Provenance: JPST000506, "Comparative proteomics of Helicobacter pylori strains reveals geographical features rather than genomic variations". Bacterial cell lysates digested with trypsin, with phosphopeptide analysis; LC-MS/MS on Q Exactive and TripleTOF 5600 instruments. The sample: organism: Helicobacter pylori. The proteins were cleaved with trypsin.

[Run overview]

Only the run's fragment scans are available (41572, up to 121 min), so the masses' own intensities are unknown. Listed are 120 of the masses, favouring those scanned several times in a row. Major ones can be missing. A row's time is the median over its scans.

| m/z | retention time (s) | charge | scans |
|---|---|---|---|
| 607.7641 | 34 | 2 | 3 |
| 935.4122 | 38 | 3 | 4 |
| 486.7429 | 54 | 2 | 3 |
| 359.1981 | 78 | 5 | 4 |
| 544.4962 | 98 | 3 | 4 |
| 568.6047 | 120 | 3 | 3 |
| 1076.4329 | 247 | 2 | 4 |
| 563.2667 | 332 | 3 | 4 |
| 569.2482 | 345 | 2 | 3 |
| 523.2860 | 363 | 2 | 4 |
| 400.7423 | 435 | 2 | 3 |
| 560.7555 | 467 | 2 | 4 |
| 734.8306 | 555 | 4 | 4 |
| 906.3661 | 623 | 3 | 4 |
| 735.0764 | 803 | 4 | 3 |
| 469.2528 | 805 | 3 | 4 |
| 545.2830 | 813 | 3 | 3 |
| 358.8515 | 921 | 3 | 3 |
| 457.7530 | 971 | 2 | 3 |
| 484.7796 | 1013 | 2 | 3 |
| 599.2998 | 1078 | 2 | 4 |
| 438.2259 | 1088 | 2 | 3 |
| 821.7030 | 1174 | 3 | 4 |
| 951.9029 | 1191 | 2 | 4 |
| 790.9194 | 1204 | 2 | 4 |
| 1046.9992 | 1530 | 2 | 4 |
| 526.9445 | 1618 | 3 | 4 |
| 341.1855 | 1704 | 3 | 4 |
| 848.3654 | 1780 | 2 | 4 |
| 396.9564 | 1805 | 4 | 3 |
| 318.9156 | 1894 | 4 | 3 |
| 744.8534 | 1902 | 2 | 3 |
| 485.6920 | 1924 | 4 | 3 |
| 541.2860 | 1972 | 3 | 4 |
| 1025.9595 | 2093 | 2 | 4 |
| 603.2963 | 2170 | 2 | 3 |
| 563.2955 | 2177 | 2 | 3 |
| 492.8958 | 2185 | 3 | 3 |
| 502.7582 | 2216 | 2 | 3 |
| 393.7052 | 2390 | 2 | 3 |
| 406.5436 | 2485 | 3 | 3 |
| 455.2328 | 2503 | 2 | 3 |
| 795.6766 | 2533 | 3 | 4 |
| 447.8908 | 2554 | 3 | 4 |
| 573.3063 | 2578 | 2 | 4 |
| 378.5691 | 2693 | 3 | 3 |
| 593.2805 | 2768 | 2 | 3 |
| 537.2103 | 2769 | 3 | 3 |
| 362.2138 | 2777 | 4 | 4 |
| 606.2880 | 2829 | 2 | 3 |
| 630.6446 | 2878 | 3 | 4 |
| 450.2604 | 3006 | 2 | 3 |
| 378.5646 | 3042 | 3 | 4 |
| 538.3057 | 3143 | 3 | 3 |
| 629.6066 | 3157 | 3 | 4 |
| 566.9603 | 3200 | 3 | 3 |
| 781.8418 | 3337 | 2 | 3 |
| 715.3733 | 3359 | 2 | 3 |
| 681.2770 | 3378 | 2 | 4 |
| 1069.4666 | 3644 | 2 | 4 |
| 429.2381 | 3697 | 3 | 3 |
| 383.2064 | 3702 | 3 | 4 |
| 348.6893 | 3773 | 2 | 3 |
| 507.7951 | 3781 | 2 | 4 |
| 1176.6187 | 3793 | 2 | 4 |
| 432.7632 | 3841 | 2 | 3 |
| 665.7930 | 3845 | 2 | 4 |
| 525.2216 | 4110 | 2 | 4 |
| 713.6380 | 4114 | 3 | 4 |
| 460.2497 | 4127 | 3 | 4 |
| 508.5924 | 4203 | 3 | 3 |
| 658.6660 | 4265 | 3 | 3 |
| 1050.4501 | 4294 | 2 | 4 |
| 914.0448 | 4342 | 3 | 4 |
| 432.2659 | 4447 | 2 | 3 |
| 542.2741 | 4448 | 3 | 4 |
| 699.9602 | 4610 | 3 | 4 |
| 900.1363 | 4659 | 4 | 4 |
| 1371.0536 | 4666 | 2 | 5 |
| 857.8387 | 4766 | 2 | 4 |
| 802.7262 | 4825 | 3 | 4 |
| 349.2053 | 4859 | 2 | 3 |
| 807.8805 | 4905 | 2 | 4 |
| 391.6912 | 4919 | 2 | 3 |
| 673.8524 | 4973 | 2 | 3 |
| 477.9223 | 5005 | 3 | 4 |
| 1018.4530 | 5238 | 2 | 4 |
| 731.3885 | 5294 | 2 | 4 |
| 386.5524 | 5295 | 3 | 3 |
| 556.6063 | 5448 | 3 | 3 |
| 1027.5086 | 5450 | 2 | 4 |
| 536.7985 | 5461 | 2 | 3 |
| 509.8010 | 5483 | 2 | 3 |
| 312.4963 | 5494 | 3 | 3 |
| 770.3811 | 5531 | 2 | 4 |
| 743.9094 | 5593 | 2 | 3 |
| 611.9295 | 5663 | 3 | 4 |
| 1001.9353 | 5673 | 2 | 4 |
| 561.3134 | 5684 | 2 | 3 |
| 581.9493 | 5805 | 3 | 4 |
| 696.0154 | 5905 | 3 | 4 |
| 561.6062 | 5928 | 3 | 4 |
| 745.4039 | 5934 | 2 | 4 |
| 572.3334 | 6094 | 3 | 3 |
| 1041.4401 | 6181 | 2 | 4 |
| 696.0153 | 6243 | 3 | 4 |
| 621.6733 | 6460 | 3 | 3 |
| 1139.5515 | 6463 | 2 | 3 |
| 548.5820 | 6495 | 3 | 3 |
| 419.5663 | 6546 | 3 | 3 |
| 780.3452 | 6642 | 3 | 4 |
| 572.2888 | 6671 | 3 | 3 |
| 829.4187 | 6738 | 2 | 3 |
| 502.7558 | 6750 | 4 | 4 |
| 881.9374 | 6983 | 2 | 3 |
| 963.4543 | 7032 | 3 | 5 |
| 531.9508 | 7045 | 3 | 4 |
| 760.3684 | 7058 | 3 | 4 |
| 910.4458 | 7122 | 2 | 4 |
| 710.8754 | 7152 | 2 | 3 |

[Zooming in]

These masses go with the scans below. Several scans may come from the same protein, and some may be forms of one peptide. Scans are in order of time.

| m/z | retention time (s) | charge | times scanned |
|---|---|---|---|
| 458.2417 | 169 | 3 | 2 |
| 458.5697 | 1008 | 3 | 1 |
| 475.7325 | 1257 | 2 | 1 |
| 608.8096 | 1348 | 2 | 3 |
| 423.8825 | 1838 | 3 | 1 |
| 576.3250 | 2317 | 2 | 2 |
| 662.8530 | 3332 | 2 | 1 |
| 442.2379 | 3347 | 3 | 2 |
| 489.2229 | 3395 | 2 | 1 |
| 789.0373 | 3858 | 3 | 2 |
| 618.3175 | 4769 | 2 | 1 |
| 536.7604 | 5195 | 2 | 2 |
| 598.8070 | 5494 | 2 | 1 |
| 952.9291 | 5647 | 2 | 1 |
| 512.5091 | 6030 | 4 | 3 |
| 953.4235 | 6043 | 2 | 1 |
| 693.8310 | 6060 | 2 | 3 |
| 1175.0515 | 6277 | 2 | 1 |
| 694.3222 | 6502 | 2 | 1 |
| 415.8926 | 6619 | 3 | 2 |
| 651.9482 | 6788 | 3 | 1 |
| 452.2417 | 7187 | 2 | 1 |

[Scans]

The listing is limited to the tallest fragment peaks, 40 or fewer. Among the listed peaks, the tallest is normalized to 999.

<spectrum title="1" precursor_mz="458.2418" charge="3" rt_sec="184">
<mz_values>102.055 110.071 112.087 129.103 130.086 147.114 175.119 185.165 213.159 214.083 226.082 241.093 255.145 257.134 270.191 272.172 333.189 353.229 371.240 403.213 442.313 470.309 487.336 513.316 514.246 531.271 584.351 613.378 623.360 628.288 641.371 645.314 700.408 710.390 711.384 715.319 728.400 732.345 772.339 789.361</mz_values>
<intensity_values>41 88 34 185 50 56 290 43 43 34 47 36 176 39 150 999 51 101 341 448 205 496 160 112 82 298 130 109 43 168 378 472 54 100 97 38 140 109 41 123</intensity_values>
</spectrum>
Peak labels: [(112.087, "imm(R-NH3)"), (175.119, "y1"), (255.145, "y2-NH3"), (270.191, "b2"), (272.172, "y2"), (353.229, "b3-H2O"), (371.240, "b3"), (403.213, "y3"), (442.313, "a4"), (470.309, "b4"), (514.246, "y4-NH3"), (531.271, "y4"), (584.351, "b5"), (613.378, "a6"), (623.360, "b6-H2O"), (628.288, "y5-NH3"), (641.371, "b6"), (645.314, "y5"), (700.408, "a7"), (710.390, "b7-H2O"), (711.384, "b7-NH3"), (715.319, "y6-NH3"), (728.400, "b7"), (732.345, "y6"), (772.339, "y7-NH3"), (789.361, "y7")]
Peptide call: RLTVNGSNQMPR (high)

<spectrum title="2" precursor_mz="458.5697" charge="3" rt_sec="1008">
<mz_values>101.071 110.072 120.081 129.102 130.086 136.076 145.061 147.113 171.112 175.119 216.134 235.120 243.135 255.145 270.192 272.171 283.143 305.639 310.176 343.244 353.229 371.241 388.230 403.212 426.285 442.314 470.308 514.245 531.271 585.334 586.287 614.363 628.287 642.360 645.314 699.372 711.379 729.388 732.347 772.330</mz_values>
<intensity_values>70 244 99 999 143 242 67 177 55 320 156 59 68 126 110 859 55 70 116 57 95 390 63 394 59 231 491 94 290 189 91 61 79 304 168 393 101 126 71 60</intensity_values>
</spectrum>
Compared with scan 1, this peptide measures about 0.98 Da heavier. The peaks in common include that scan's b3, b4, y1, y2, y3, y4, y5 and y6. Moved by the same mass: that scan's b5 to 585.334, b6 to 642.360, b7 to 729.388.
Peak labels: [(101.071, "imm(Q)"), (145.061, "int. GS"), (175.119, "y1"), (255.145, "y2-NH3"), (270.192, "b2"), (272.171, "y2"), (343.244, "a3"), (353.229, "b3-H2O"), (371.241, "b3"), (403.212, "y3"), (442.314, "a4"), (470.308, "b4"), (514.245, "y4-NH3"), (531.271, "y4"), (585.334, "b5"), (614.363, "a6"), (628.287, "y5-NH3"), (642.360, "b6"), (645.314, "y5"), (711.379, "b7-H2O"), (729.388, "b7"), (732.347, "y6")]
Peptide call: RLTVN[+0.9840]GSNQMPR (high)

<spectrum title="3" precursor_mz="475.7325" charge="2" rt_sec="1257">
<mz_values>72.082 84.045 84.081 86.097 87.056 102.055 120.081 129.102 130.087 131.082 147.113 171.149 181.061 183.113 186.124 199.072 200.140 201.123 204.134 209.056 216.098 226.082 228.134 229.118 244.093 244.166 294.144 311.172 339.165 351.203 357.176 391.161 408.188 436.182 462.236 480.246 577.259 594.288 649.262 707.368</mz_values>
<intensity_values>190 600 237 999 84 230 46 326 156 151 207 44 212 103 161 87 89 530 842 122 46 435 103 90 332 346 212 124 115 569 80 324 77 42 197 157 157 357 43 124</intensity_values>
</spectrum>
Peak labels: [(84.045, "imm(E-H2O)"), (84.081, "imm(K-NH3)"), (86.097, "imm(L/I)"), (87.056, "imm(N)"), (102.055, "a1"), (120.081, "imm(F)"), (129.102, "y1-H2O"), (130.087, "y1-NH3"), (147.113, "y1"), (186.124, "y2-H2O"), (200.140, "int. NL-CO"), (204.134, "y2"), (216.098, "a2"), (226.082, "b2-H2O"), (228.134, "int. NL"), (244.093, "b2"), (339.165, "b3-H2O"), (351.203, "y3"), (357.176, "b3"), (391.161, "int. NEF"), (462.236, "y4-H2O"), (480.246, "y4"), (577.259, "y5-NH3"), (594.288, "y5"), (707.368, "y6")]
Peptide call: ENLNEFGK (high)

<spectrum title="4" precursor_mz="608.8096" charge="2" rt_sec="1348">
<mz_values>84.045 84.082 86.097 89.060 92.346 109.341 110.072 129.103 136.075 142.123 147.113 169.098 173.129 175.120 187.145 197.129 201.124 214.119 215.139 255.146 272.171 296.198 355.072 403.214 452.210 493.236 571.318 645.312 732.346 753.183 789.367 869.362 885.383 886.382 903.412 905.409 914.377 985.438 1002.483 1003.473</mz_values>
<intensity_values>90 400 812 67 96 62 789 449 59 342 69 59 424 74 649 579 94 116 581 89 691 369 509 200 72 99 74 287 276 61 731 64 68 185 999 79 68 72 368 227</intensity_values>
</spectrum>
Against scan 1, this peptide measures about 156.10 Da lighter. The peaks in common include that scan's y1, y2, y3, y5, y6 and y7. Shifted by that mass: scan 1's b3 to 215.139 (b2 here).
Peak labels: [(84.045, "imm(Q-NH3)"), (86.097, "imm(L/I)"), (173.129, "int. TV-CO"), (175.120, "y1"), (187.145, "a2"), (197.129, "b2-H2O"), (201.124, "int. TV"), (214.119, "int. VN"), (215.139, "b2"), (255.146, "y2-NH3"), (272.171, "y2"), (296.198, "b3-H2O"), (403.214, "y3"), (452.210, "y8(2+)"), (493.236, "y9-NH3(2+)"), (645.312, "y5"), (732.346, "y6"), (789.367, "y7"), (886.382, "y8-NH3"), (903.412, "y8"), (1002.483, "y9")]
Peptide call: LTVNGSNQMPR (high)

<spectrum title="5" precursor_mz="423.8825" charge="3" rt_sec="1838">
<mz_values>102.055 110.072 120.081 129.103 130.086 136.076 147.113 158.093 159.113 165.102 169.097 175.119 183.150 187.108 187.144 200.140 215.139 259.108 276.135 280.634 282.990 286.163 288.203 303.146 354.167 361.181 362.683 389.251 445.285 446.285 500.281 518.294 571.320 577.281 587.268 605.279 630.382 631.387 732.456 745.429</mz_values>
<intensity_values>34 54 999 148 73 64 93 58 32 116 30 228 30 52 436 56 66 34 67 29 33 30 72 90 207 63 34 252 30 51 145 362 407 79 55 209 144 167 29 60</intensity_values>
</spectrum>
Peak labels: [(102.055, "imm(E)"), (120.081, "imm(F)"), (136.076, "imm(Y)"), (158.093, "y1-NH3"), (175.119, "y1"), (187.144, "int. TL-CO"), (215.139, "int. TL"), (288.203, "y2"), (303.146, "b6(2+)"), (389.251, "y3"), (500.281, "y4-H2O"), (518.294, "y4"), (577.281, "a6"), (587.268, "b6-H2O"), (605.279, "b6")]
Peptide call: YRGGNGFETLR (high)

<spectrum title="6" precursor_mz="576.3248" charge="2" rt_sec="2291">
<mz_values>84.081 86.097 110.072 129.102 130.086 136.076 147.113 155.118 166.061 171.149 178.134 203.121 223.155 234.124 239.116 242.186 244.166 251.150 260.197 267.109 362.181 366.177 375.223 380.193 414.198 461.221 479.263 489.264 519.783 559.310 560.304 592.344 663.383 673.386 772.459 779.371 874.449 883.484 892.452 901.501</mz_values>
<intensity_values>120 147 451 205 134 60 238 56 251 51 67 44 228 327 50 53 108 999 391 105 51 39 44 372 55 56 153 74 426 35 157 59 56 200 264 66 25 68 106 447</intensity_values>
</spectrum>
Peak labels: [(84.081, "imm(K-NH3)"), (86.097, "imm(L/I)"), (110.072, "imm(H)"), (129.102, "y1-H2O"), (130.086, "y1-NH3"), (147.113, "y1"), (223.155, "a2"), (239.116, "int. HE-CO"), (242.186, "y2-H2O"), (251.150, "b2"), (260.197, "y2"), (267.109, "int. HE"), (362.181, "b3-H2O"), (366.177, "int. HEV"), (375.223, "y3"), (380.193, "b3"), (414.198, "int. LAND"), (479.263, "b4"), (489.264, "y4"), (519.783, "y9(2+)"), (560.304, "y5"), (592.344, "b5"), (663.383, "b6"), (673.386, "y6"), (772.459, "y7"), (874.449, "b8-H2O"), (883.484, "y8-H2O"), (892.452, "b8"), (901.501, "y8")]
Peptide call: LHEVLANDLK (high)

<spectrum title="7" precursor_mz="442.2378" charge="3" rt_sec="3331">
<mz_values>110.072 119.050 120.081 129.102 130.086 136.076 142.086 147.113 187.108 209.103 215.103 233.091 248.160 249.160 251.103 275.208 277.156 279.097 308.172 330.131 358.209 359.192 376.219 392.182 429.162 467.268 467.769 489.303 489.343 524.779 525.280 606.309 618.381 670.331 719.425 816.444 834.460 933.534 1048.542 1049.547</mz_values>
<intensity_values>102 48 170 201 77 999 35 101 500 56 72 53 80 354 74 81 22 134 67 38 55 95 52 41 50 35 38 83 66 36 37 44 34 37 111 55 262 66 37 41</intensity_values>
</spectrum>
Peak labels: [(129.102, "y1-H2O"), (130.086, "y1-NH3"), (136.076, "imm(Y)"), (147.113, "y1"), (187.108, "int. DV-CO"), (215.103, "int. DV"), (249.160, "a2"), (251.103, "int. YD-CO"), (275.208, "y2"), (277.156, "b2"), (279.097, "int. YD"), (330.131, "int. DVD"), (392.182, "b3"), (467.268, "y8(2+)"), (467.769, "y8(2+) 13C"), (489.343, "y4"), (524.779, "y9(2+)"), (525.280, "y9(2+) 13C"), (606.309, "y10(2+)"), (618.381, "y5"), (719.425, "y6"), (816.444, "y7-H2O"), (834.460, "y7"), (933.534, "y8"), (1048.542, "y9"), (1049.547, "y9 13C")]
Peptide call: LYDVDTETLKK (high)
Probable second peptide in the scan: VAHFASGYLQTK (3+), giving y2 248.160, b3 308.172, y3 376.219, y4 489.303, b7 670.331

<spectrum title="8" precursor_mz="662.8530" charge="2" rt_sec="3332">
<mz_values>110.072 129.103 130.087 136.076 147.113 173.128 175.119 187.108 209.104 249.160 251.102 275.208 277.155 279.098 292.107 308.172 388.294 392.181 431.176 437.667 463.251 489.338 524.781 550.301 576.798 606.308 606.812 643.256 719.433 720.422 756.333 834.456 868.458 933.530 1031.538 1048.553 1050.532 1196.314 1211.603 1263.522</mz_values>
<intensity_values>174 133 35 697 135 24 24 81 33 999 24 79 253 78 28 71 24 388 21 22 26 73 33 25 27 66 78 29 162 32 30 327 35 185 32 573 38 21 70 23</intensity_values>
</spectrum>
The same neutral mass as scan 7, in a different charge state and at about the same time. Shared peaks include that scan's y2, y4, y6, y7, y8, y9, y9(2+) and y10(2+).
Peak labels: [(129.103, "y1-H2O"), (130.087, "y1-NH3"), (136.076, "imm(Y)"), (147.113, "y1"), (249.160, "a2"), (251.102, "int. YD-CO"), (275.208, "y2"), (277.155, "b2"), (279.098, "int. YD"), (388.294, "y3"), (392.181, "b3"), (431.176, "int. DVDT"), (489.338, "y4"), (524.781, "y9(2+)"), (606.308, "y10(2+)"), (606.812, "y10(2+) 13C"), (719.433, "y6"), (834.456, "y7"), (933.530, "y8"), (1031.538, "y9-NH3"), (1048.553, "y9"), (1211.603, "y10")]
Peptide call: LYDVDTETLKK (high)

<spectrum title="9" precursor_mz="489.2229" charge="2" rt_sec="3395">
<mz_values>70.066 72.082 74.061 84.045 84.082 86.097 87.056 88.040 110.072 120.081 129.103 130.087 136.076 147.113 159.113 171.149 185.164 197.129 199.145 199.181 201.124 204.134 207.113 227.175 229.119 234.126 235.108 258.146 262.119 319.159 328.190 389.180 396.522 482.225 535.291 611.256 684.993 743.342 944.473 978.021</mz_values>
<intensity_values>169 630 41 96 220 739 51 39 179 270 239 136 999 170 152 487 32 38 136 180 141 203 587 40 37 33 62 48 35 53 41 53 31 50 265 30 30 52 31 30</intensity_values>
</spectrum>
Peak labels: [(84.082, "imm(K-NH3)"), (87.056, "imm(N)"), (88.040, "imm(D)"), (120.081, "imm(F)"), (129.103, "y1-H2O"), (130.087, "y1-NH3"), (136.076, "imm(Y)"), (147.113, "y1"), (204.134, "y2"), (207.113, "a2"), (235.108, "b2"), (319.159, "y3"), (482.225, "y4"), (743.342, "y6")]
Peptide call: AYNFYDGK (high)

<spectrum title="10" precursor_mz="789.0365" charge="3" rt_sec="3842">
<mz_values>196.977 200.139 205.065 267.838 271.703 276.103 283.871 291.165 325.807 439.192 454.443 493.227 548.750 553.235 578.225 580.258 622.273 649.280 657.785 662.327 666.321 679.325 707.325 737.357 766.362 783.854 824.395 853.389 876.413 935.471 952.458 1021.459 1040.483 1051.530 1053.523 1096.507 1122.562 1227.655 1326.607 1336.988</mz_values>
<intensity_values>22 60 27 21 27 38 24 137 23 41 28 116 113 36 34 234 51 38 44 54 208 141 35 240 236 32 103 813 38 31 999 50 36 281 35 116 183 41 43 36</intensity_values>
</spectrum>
Peak labels: [(205.065, "int. GM[+15.9949]"), (276.103, "int. GM[+15.9949]A"), (291.165, "y3"), (439.192, "b4"), (493.227, "y5"), (548.750, "b11(2+)"), (553.235, "b5"), (580.258, "y6"), (622.273, "b12(2+)"), (649.280, "b13-NH3(2+)"), (657.785, "b13(2+)"), (666.321, "b6"), (679.325, "y7"), (707.325, "b14(2+)"), (737.357, "b7"), (766.362, "y8"), (824.395, "b8"), (853.389, "y9"), (952.458, "y10"), (1021.459, "b10-H2O"), (1051.530, "y11"), (1096.507, "b11"), (1122.562, "y12"), (1326.607, "y14")]
Peptide call: ATHENIASSQGM[+15.9949]AVVSSVSSDGSK (high)

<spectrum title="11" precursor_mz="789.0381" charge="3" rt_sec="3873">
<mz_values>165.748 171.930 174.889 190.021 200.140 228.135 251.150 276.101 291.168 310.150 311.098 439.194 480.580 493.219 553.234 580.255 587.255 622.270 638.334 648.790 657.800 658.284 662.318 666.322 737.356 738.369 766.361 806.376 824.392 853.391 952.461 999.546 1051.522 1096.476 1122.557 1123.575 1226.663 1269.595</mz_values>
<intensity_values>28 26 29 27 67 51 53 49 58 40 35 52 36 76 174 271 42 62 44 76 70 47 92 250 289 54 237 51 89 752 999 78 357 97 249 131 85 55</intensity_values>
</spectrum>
The same precursor as scan 10. Shared peaks include scan 10's y3, y5, y6, y8, y9, y10, y11 and y12.
Peak labels: [(200.140, "int. NI-CO"), (228.135, "int. NI"), (276.101, "int. GM[+15.9949]A"), (291.168, "y3"), (310.150, "b3"), (439.194, "b4"), (493.219, "y5"), (553.234, "b5"), (580.255, "y6"), (622.270, "b12(2+)"), (648.790, "b13-H2O(2+)"), (657.800, "b13(2+)"), (666.322, "b6"), (737.356, "b7"), (766.361, "y8"), (806.376, "b8-H2O"), (824.392, "b8"), (853.391, "y9"), (952.461, "y10"), (1051.522, "y11"), (1122.557, "y12"), (1269.595, "y13")]
Peptide call: ATHENIASSQGM[+15.9949]AVVSSVSSDGSK (high)

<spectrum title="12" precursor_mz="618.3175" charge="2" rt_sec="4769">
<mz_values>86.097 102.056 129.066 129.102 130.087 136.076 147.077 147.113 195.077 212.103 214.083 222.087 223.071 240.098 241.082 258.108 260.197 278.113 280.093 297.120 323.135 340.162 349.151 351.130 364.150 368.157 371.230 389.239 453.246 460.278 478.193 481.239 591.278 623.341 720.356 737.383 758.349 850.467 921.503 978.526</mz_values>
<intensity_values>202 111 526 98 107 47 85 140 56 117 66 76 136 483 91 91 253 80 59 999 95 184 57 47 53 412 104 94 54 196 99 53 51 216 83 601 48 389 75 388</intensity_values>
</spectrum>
Peak labels: [(86.097, "imm(L/I)"), (102.056, "a1"), (129.066, "int. GA"), (129.102, "y1-H2O"), (130.087, "y1-NH3"), (136.076, "imm(Y)"), (147.113, "y1"), (240.098, "b2-H2O"), (241.082, "b2-NH3"), (258.108, "b2"), (260.197, "y2"), (278.113, "int. NY"), (297.120, "b3-H2O"), (349.151, "int. NYA"), (364.150, "int. YAE"), (368.157, "b4-H2O"), (371.230, "y3-H2O"), (389.239, "y3"), (460.278, "y4"), (478.193, "int. NYAE"), (481.239, "b5-H2O"), (623.341, "y5"), (720.356, "y6-NH3"), (737.383, "y6"), (758.349, "b7-H2O"), (850.467, "y7"), (921.503, "y8"), (978.526, "y9")]
Peptide call: EQGAINYAELK (high)

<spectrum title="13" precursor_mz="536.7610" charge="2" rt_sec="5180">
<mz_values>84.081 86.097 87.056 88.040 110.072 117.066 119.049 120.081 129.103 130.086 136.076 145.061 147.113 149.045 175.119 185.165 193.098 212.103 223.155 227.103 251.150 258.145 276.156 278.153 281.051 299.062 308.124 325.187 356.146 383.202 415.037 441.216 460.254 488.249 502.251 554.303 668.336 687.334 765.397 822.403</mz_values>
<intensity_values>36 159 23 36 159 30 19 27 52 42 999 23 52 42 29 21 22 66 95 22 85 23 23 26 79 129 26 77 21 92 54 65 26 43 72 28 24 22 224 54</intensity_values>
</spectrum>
Peak labels: [(84.081, "imm(K-NH3)"), (86.097, "imm(L/I)"), (87.056, "imm(N)"), (117.066, "a2"), (129.103, "y1-H2O"), (130.086, "y1-NH3"), (136.076, "imm(Y)"), (145.061, "b2"), (147.113, "y1"), (212.103, "int. PN"), (278.153, "y2"), (308.124, "b3"), (325.187, "int. PNI"), (383.202, "y6(2+)"), (441.216, "y3"), (488.249, "int. YPNI"), (554.303, "y4"), (765.397, "y6")]
Peptide call: SGYPNIYMK (high)

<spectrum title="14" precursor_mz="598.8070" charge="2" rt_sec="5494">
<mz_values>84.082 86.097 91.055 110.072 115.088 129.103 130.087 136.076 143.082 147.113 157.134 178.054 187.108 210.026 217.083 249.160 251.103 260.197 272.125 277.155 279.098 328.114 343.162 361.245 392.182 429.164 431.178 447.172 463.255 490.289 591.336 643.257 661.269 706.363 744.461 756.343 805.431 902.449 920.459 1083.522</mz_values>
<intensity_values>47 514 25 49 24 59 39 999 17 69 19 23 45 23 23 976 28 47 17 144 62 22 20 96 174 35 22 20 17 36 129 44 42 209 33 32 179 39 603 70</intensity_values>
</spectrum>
Compared with scan 8, the neutral mass is about 128.09 Da lighter. Shared peaks include scan 8's b2, b3 and y1. Moved by the same mass: scan 8's y3 to 260.197 (y2 here), y4 to 361.245 (y3 here), y6 to 591.336 (y5 here), y7 to 706.363 (y6 here), y8 to 805.431 (y7 here).
Peak labels: [(84.082, "imm(K-NH3)"), (86.097, "imm(L/I)"), (129.103, "y1-H2O"), (130.087, "y1-NH3"), (136.076, "imm(Y)"), (147.113, "y1"), (217.083, "int. DT"), (249.160, "a2"), (251.103, "int. YD-CO"), (260.197, "y2"), (277.155, "b2"), (279.098, "int. YD"), (361.245, "y3"), (392.182, "b3"), (431.178, "int. DVDT"), (447.172, "int. DTET"), (490.289, "y4"), (591.336, "y5"), (706.363, "y6"), (805.431, "y7"), (902.449, "y8-H2O"), (920.459, "y8"), (1083.522, "y9")]
Peptide call: LYDVDTETLK (high)

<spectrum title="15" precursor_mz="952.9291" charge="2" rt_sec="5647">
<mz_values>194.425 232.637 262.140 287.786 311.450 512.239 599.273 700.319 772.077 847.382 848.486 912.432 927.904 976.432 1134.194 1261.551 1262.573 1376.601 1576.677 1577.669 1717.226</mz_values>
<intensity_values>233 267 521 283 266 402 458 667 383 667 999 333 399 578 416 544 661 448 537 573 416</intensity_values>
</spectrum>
Peak labels: [(262.140, "y2"), (512.239, "y4"), (599.273, "y5"), (700.319, "y6"), (847.382, "y7"), (976.432, "y8"), (1261.551, "y11"), (1376.601, "b13-NH3"), (1576.677, "y14"), (1577.669, "y14 13C")]
Peptide call: VTQNSNGDLEFTSSYDK (high)

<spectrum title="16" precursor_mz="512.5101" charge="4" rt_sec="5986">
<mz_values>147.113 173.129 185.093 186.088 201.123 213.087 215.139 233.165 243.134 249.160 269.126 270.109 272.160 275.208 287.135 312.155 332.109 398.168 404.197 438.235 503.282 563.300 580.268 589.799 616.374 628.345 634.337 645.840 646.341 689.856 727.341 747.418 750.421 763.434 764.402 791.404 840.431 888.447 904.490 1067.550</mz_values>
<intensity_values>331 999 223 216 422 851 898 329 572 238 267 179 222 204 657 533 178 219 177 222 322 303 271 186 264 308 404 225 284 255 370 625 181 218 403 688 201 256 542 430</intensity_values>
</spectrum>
Peak labels: [(147.113, "y1"), (173.129, "a2"), (201.123, "b2"), (270.109, "int. PDG"), (272.160, "b3"), (275.208, "y2"), (312.155, "int. PDV"), (398.168, "int. PDGQ"), (628.345, "y5"), (689.856, "y11(2+)"), (791.404, "y6"), (888.447, "y15(2+)"), (904.490, "y7"), (1067.550, "y8")]
Peptide call: SLAPDGQPDVYLYDTHKK (high)

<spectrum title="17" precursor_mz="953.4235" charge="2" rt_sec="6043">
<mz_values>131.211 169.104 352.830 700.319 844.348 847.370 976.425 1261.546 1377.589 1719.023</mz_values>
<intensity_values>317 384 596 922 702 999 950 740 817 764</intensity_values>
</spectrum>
Compared with scan 15, this peptide measures about 0.99 Da heavier. Recurring here: that scan's y6, y7, y8 and y11.
Peak labels: [(700.319, "y6"), (844.348, "y15-H2O(2+)"), (847.370, "y7"), (976.425, "y8"), (1261.546, "y11"), (1377.589, "b13-NH3")]
Peptide call: VTQNSN[+0.9840]GDLEFTSSYDK (medium); VTQN[+0.9840]SNGDLEFTSSYDK (very low)

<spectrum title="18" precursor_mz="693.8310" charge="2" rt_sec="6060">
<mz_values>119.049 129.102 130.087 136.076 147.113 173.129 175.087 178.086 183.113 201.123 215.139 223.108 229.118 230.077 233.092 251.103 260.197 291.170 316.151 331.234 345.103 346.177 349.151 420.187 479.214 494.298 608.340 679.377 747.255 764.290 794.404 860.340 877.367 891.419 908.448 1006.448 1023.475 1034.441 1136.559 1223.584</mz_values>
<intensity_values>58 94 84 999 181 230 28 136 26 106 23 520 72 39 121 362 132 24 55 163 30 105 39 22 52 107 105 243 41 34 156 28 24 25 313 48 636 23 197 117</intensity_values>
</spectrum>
Peak labels: [(129.102, "y1-H2O"), (130.087, "y1-NH3"), (136.076, "imm(Y)"), (147.113, "y1"), (173.129, "int. SI-CO"), (183.113, "int. SI-H2O"), (201.123, "int. SI"), (223.108, "a2"), (229.118, "int. ID"), (230.077, "int. DN"), (233.092, "b2-H2O"), (251.103, "b2"), (260.197, "y2"), (316.151, "int. SID"), (331.234, "y3"), (345.103, "int. DND"), (346.177, "b3-H2O"), (349.151, "int. ANY"), (420.187, "int. ANYA"), (479.214, "b4"), (494.298, "y4"), (608.340, "y5"), (679.377, "y6"), (794.404, "y7"), (891.419, "y8-NH3"), (908.448, "y8"), (1006.448, "y9-NH3"), (1023.475, "y9"), (1136.559, "y10"), (1223.584, "y11")]
Peptide call: YSIDNDANYALK (high)

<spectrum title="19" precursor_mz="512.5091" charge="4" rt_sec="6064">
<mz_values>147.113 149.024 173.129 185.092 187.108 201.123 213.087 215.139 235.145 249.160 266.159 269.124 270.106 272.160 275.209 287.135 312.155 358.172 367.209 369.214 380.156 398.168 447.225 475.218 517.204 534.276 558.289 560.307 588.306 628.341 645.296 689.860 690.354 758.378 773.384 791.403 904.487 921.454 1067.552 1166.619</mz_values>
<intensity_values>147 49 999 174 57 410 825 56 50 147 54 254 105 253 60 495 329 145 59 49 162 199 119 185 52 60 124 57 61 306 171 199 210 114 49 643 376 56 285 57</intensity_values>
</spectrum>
The same precursor as scan 16. Recurring here: that scan's b3, y1, y2, y5, y6, y7, y8 and y11(2+).
Peak labels: [(147.113, "y1"), (173.129, "a2"), (185.092, "int. PD-CO"), (201.123, "b2"), (213.087, "int. PD"), (266.159, "int. HK"), (270.106, "int. PDG"), (272.160, "b3"), (275.209, "y2"), (312.155, "int. PDV"), (367.209, "int. THK"), (369.214, "b4"), (398.168, "int. PDGQ"), (475.218, "int. PDVY"), (517.204, "int. YDTH"), (534.276, "y8(2+)"), (588.306, "int. PDVYL"), (628.341, "y5"), (689.860, "y11(2+)"), (791.403, "y6"), (904.487, "y7"), (1067.552, "y8"), (1166.619, "y9")]
Peptide call: SLAPDGQPDVYLYDTHKK (high)

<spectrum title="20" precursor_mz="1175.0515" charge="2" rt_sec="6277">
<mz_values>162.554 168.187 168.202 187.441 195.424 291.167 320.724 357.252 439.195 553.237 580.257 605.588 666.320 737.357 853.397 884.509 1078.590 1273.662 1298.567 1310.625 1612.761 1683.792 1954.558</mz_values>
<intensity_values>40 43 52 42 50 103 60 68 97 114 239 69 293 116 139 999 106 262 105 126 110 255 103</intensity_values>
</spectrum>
Against scan 10, the neutral mass is about 16.00 Da lighter. Recurring here: scan 10's b4, b5, b6, b7, y3, y6 and y9. Moved by the same mass: scan 10's y14 to 1310.625.
Peak labels: [(291.167, "y3"), (439.195, "b4"), (553.237, "b5"), (580.257, "y6"), (666.320, "b6"), (737.357, "b7"), (853.397, "y9"), (1298.567, "b13"), (1310.625, "y14"), (1612.761, "y17"), (1683.792, "y18")]
Peptide call: ATHENIASSQGMAVVSSVSSDGSK (fairly high)

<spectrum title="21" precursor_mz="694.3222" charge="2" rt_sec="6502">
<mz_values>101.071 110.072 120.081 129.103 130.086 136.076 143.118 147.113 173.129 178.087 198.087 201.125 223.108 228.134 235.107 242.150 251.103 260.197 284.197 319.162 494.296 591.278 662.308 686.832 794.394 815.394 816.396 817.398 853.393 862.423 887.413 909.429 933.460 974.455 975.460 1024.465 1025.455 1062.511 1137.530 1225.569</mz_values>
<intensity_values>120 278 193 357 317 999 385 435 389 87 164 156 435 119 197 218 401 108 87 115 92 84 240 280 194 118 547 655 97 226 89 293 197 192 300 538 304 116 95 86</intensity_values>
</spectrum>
Compared with scan 18, this peptide measures about 0.98 Da heavier. Recurring here: scan 18's b2, y1, y2, y4 and y7. Shifted by that mass: that scan's y8 to 909.429, y9 to 1024.465, y10 to 1137.530.
Peak labels: [(129.103, "y1-H2O"), (130.086, "y1-NH3"), (136.076, "imm(Y)"), (147.113, "y1"), (223.108, "a2"), (251.103, "b2"), (260.197, "y2"), (494.296, "y4"), (794.394, "y7"), (909.429, "y8"), (1024.465, "y9"), (1137.530, "y10")]
Peptide call: YSIDN[+0.9840]DANYALK (fairly high); YSIDNDAN[+0.9840]YALK (very low)

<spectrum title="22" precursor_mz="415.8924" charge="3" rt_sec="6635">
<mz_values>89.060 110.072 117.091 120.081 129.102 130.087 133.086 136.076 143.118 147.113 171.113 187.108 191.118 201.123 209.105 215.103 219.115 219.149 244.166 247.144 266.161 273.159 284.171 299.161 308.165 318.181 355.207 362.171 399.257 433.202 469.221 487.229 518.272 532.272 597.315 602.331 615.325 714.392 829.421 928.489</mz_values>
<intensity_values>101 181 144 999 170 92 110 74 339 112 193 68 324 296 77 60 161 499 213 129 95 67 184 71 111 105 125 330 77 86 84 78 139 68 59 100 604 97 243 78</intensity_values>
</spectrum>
Peak labels: [(110.072, "imm(H)"), (120.081, "imm(F)"), (129.102, "y1-H2O"), (130.087, "y1-NH3"), (136.076, "imm(Y)"), (143.118, "a2"), (147.113, "y1"), (171.113, "b2"), (187.108, "int. VD-CO"), (191.118, "int. AF-CO"), (209.105, "int. AH"), (215.103, "int. VD"), (219.115, "int. AF"), (219.149, "int. FV-CO"), (247.144, "int. FV"), (266.161, "y2-H2O"), (284.171, "y2"), (308.165, "y5(2+)"), (318.181, "b3"), (355.207, "y3"), (362.171, "int. FVD"), (469.221, "int. PYAH"), (518.272, "y4"), (532.272, "b5"), (615.325, "y5"), (714.392, "y6"), (829.421, "y7"), (928.489, "y8")]
Peptide call: VAFVDVPYAHK (high)

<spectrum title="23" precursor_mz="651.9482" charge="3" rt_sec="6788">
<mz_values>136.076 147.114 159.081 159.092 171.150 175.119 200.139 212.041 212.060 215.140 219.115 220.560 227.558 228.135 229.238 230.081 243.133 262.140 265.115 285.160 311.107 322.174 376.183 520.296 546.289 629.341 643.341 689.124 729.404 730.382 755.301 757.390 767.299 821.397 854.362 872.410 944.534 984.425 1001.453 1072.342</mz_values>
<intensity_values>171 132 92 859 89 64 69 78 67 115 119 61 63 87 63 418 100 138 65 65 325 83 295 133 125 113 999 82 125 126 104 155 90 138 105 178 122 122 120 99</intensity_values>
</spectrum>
Peak labels: [(136.076, "imm(Y)"), (147.114, "y1"), (159.092, "imm(W)"), (200.139, "int. IN-CO"), (228.135, "int. IN"), (262.140, "y2"), (311.107, "b2"), (322.174, "y6(2+)"), (376.183, "y3"), (546.289, "y5"), (643.341, "y6"), (757.390, "y7"), (767.299, "b6"), (872.410, "y8"), (984.425, "y9-NH3"), (1001.453, "y9")]
Peptide call: YM[+15.9949]VENNWEDNPGINDK (high)

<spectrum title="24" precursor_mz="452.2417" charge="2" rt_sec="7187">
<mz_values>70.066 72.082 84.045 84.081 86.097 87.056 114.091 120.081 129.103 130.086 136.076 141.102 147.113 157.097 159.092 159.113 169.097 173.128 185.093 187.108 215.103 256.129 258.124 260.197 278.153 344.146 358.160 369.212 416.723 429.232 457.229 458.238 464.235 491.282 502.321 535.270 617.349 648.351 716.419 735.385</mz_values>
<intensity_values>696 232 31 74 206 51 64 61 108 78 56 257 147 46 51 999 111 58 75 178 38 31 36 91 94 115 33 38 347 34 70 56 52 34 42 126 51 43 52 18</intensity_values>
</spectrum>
Peak labels: [(70.066, "imm(P)"), (84.081, "imm(K-NH3)"), (86.097, "imm(L/I)"), (129.103, "y1-H2O"), (130.086, "y1-NH3"), (141.102, "a2"), (147.113, "y1"), (157.097, "int. PS-CO"), (159.092, "imm(W)"), (169.097, "b2"), (185.093, "int. PS"), (256.129, "b3"), (258.124, "int. AW"), (278.153, "y2"), (369.212, "b4"), (416.723, "y7(2+)"), (458.238, "int. SIAW"), (464.235, "y3"), (535.270, "y4"), (648.351, "y5"), (735.385, "y6")]
Peptide call: APSIAWMK (high)

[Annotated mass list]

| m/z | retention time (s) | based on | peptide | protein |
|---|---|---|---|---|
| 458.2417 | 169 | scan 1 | RLTVNGSNQMPR | tolB |
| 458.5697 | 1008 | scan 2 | RLTVN[+0.9840]GSNQMPR | tolB |
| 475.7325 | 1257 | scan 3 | ENLNEFGK | tolB |
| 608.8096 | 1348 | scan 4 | LTVNGSNQMPR | tolB |
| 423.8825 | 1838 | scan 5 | YRGGNGFETLR | Acetone carboxylase subunit alpha (A0A0B2EK84) |
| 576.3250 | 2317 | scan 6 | LHEVLANDLK | tolB |
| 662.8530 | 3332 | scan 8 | LYDVDTETLKK | a variant or close relative of tolB |
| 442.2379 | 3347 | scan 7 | LYDVDTETLKK | a variant or close relative of tolB |
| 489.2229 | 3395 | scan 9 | AYNFYDGK | DUF2147 domain-containing protein (A0A2A6WLZ8) |
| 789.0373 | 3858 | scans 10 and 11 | ATHENIASSQGM[+15.9949]AVVSSVSSDGSK | tolB |
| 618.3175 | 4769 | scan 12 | EQGAINYAELK | tolB |
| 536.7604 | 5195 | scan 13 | SGYPNIYMK | tolB |
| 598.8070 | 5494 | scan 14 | LYDVDTETLK | a variant or close relative of tolB |
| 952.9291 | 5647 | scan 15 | VTQNSNGDLEFTSSYDK | DUF2147 domain-containing protein (A0A2A6WLZ8) |
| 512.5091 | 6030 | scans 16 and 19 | SLAPDGQPDVYLYDTHKK | tolB |
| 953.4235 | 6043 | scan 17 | VTQNSN[+0.9840]GDLEFTSSYDK (uncertain) | DUF2147 domain-containing protein (A0A2A6WLZ8) |
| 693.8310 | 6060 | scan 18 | YSIDNDANYALK | tolB |
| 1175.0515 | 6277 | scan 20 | ATHENIASSQGMAVVSSVSSDGSK | tolB |
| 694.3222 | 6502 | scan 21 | YSIDN[+0.9840]DANYALK (site uncertain) | tolB |
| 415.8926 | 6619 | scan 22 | VAFVDVPYAHK | Acetone carboxylase subunit alpha (A0A0B2EK84) |
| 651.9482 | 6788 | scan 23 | YM[+15.9949]VENNWEDNPGINDK | Acetone carboxylase subunit alpha (A0A0B2EK84) |
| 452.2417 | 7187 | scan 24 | APSIAWMK | tolB |

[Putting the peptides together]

- Scans 1, 2, 3, 4, 6, 7, 8, 10, 11, 12, 13, 14, 16, 18, 19, 20, 21 and 24: 12 peptides of Tol-Pal system protein TolB (tolB, Q9ZK86) or of its close relatives.
- Scans 5, 22 and 23: 3 peptides of Acetone carboxylase subunit alpha (B0X69_01210, A0A0B2EK84). These scans cover residues 108-123, 278-288 and 501-511 of its 765 residues.
- Scans 9, 15 and 17: 2 peptides of DUF2147 domain-containing protein (B0X64_04370, A0A2A6WLZ8). These scans cover residues 96-103 and 109-125 of its 169 residues.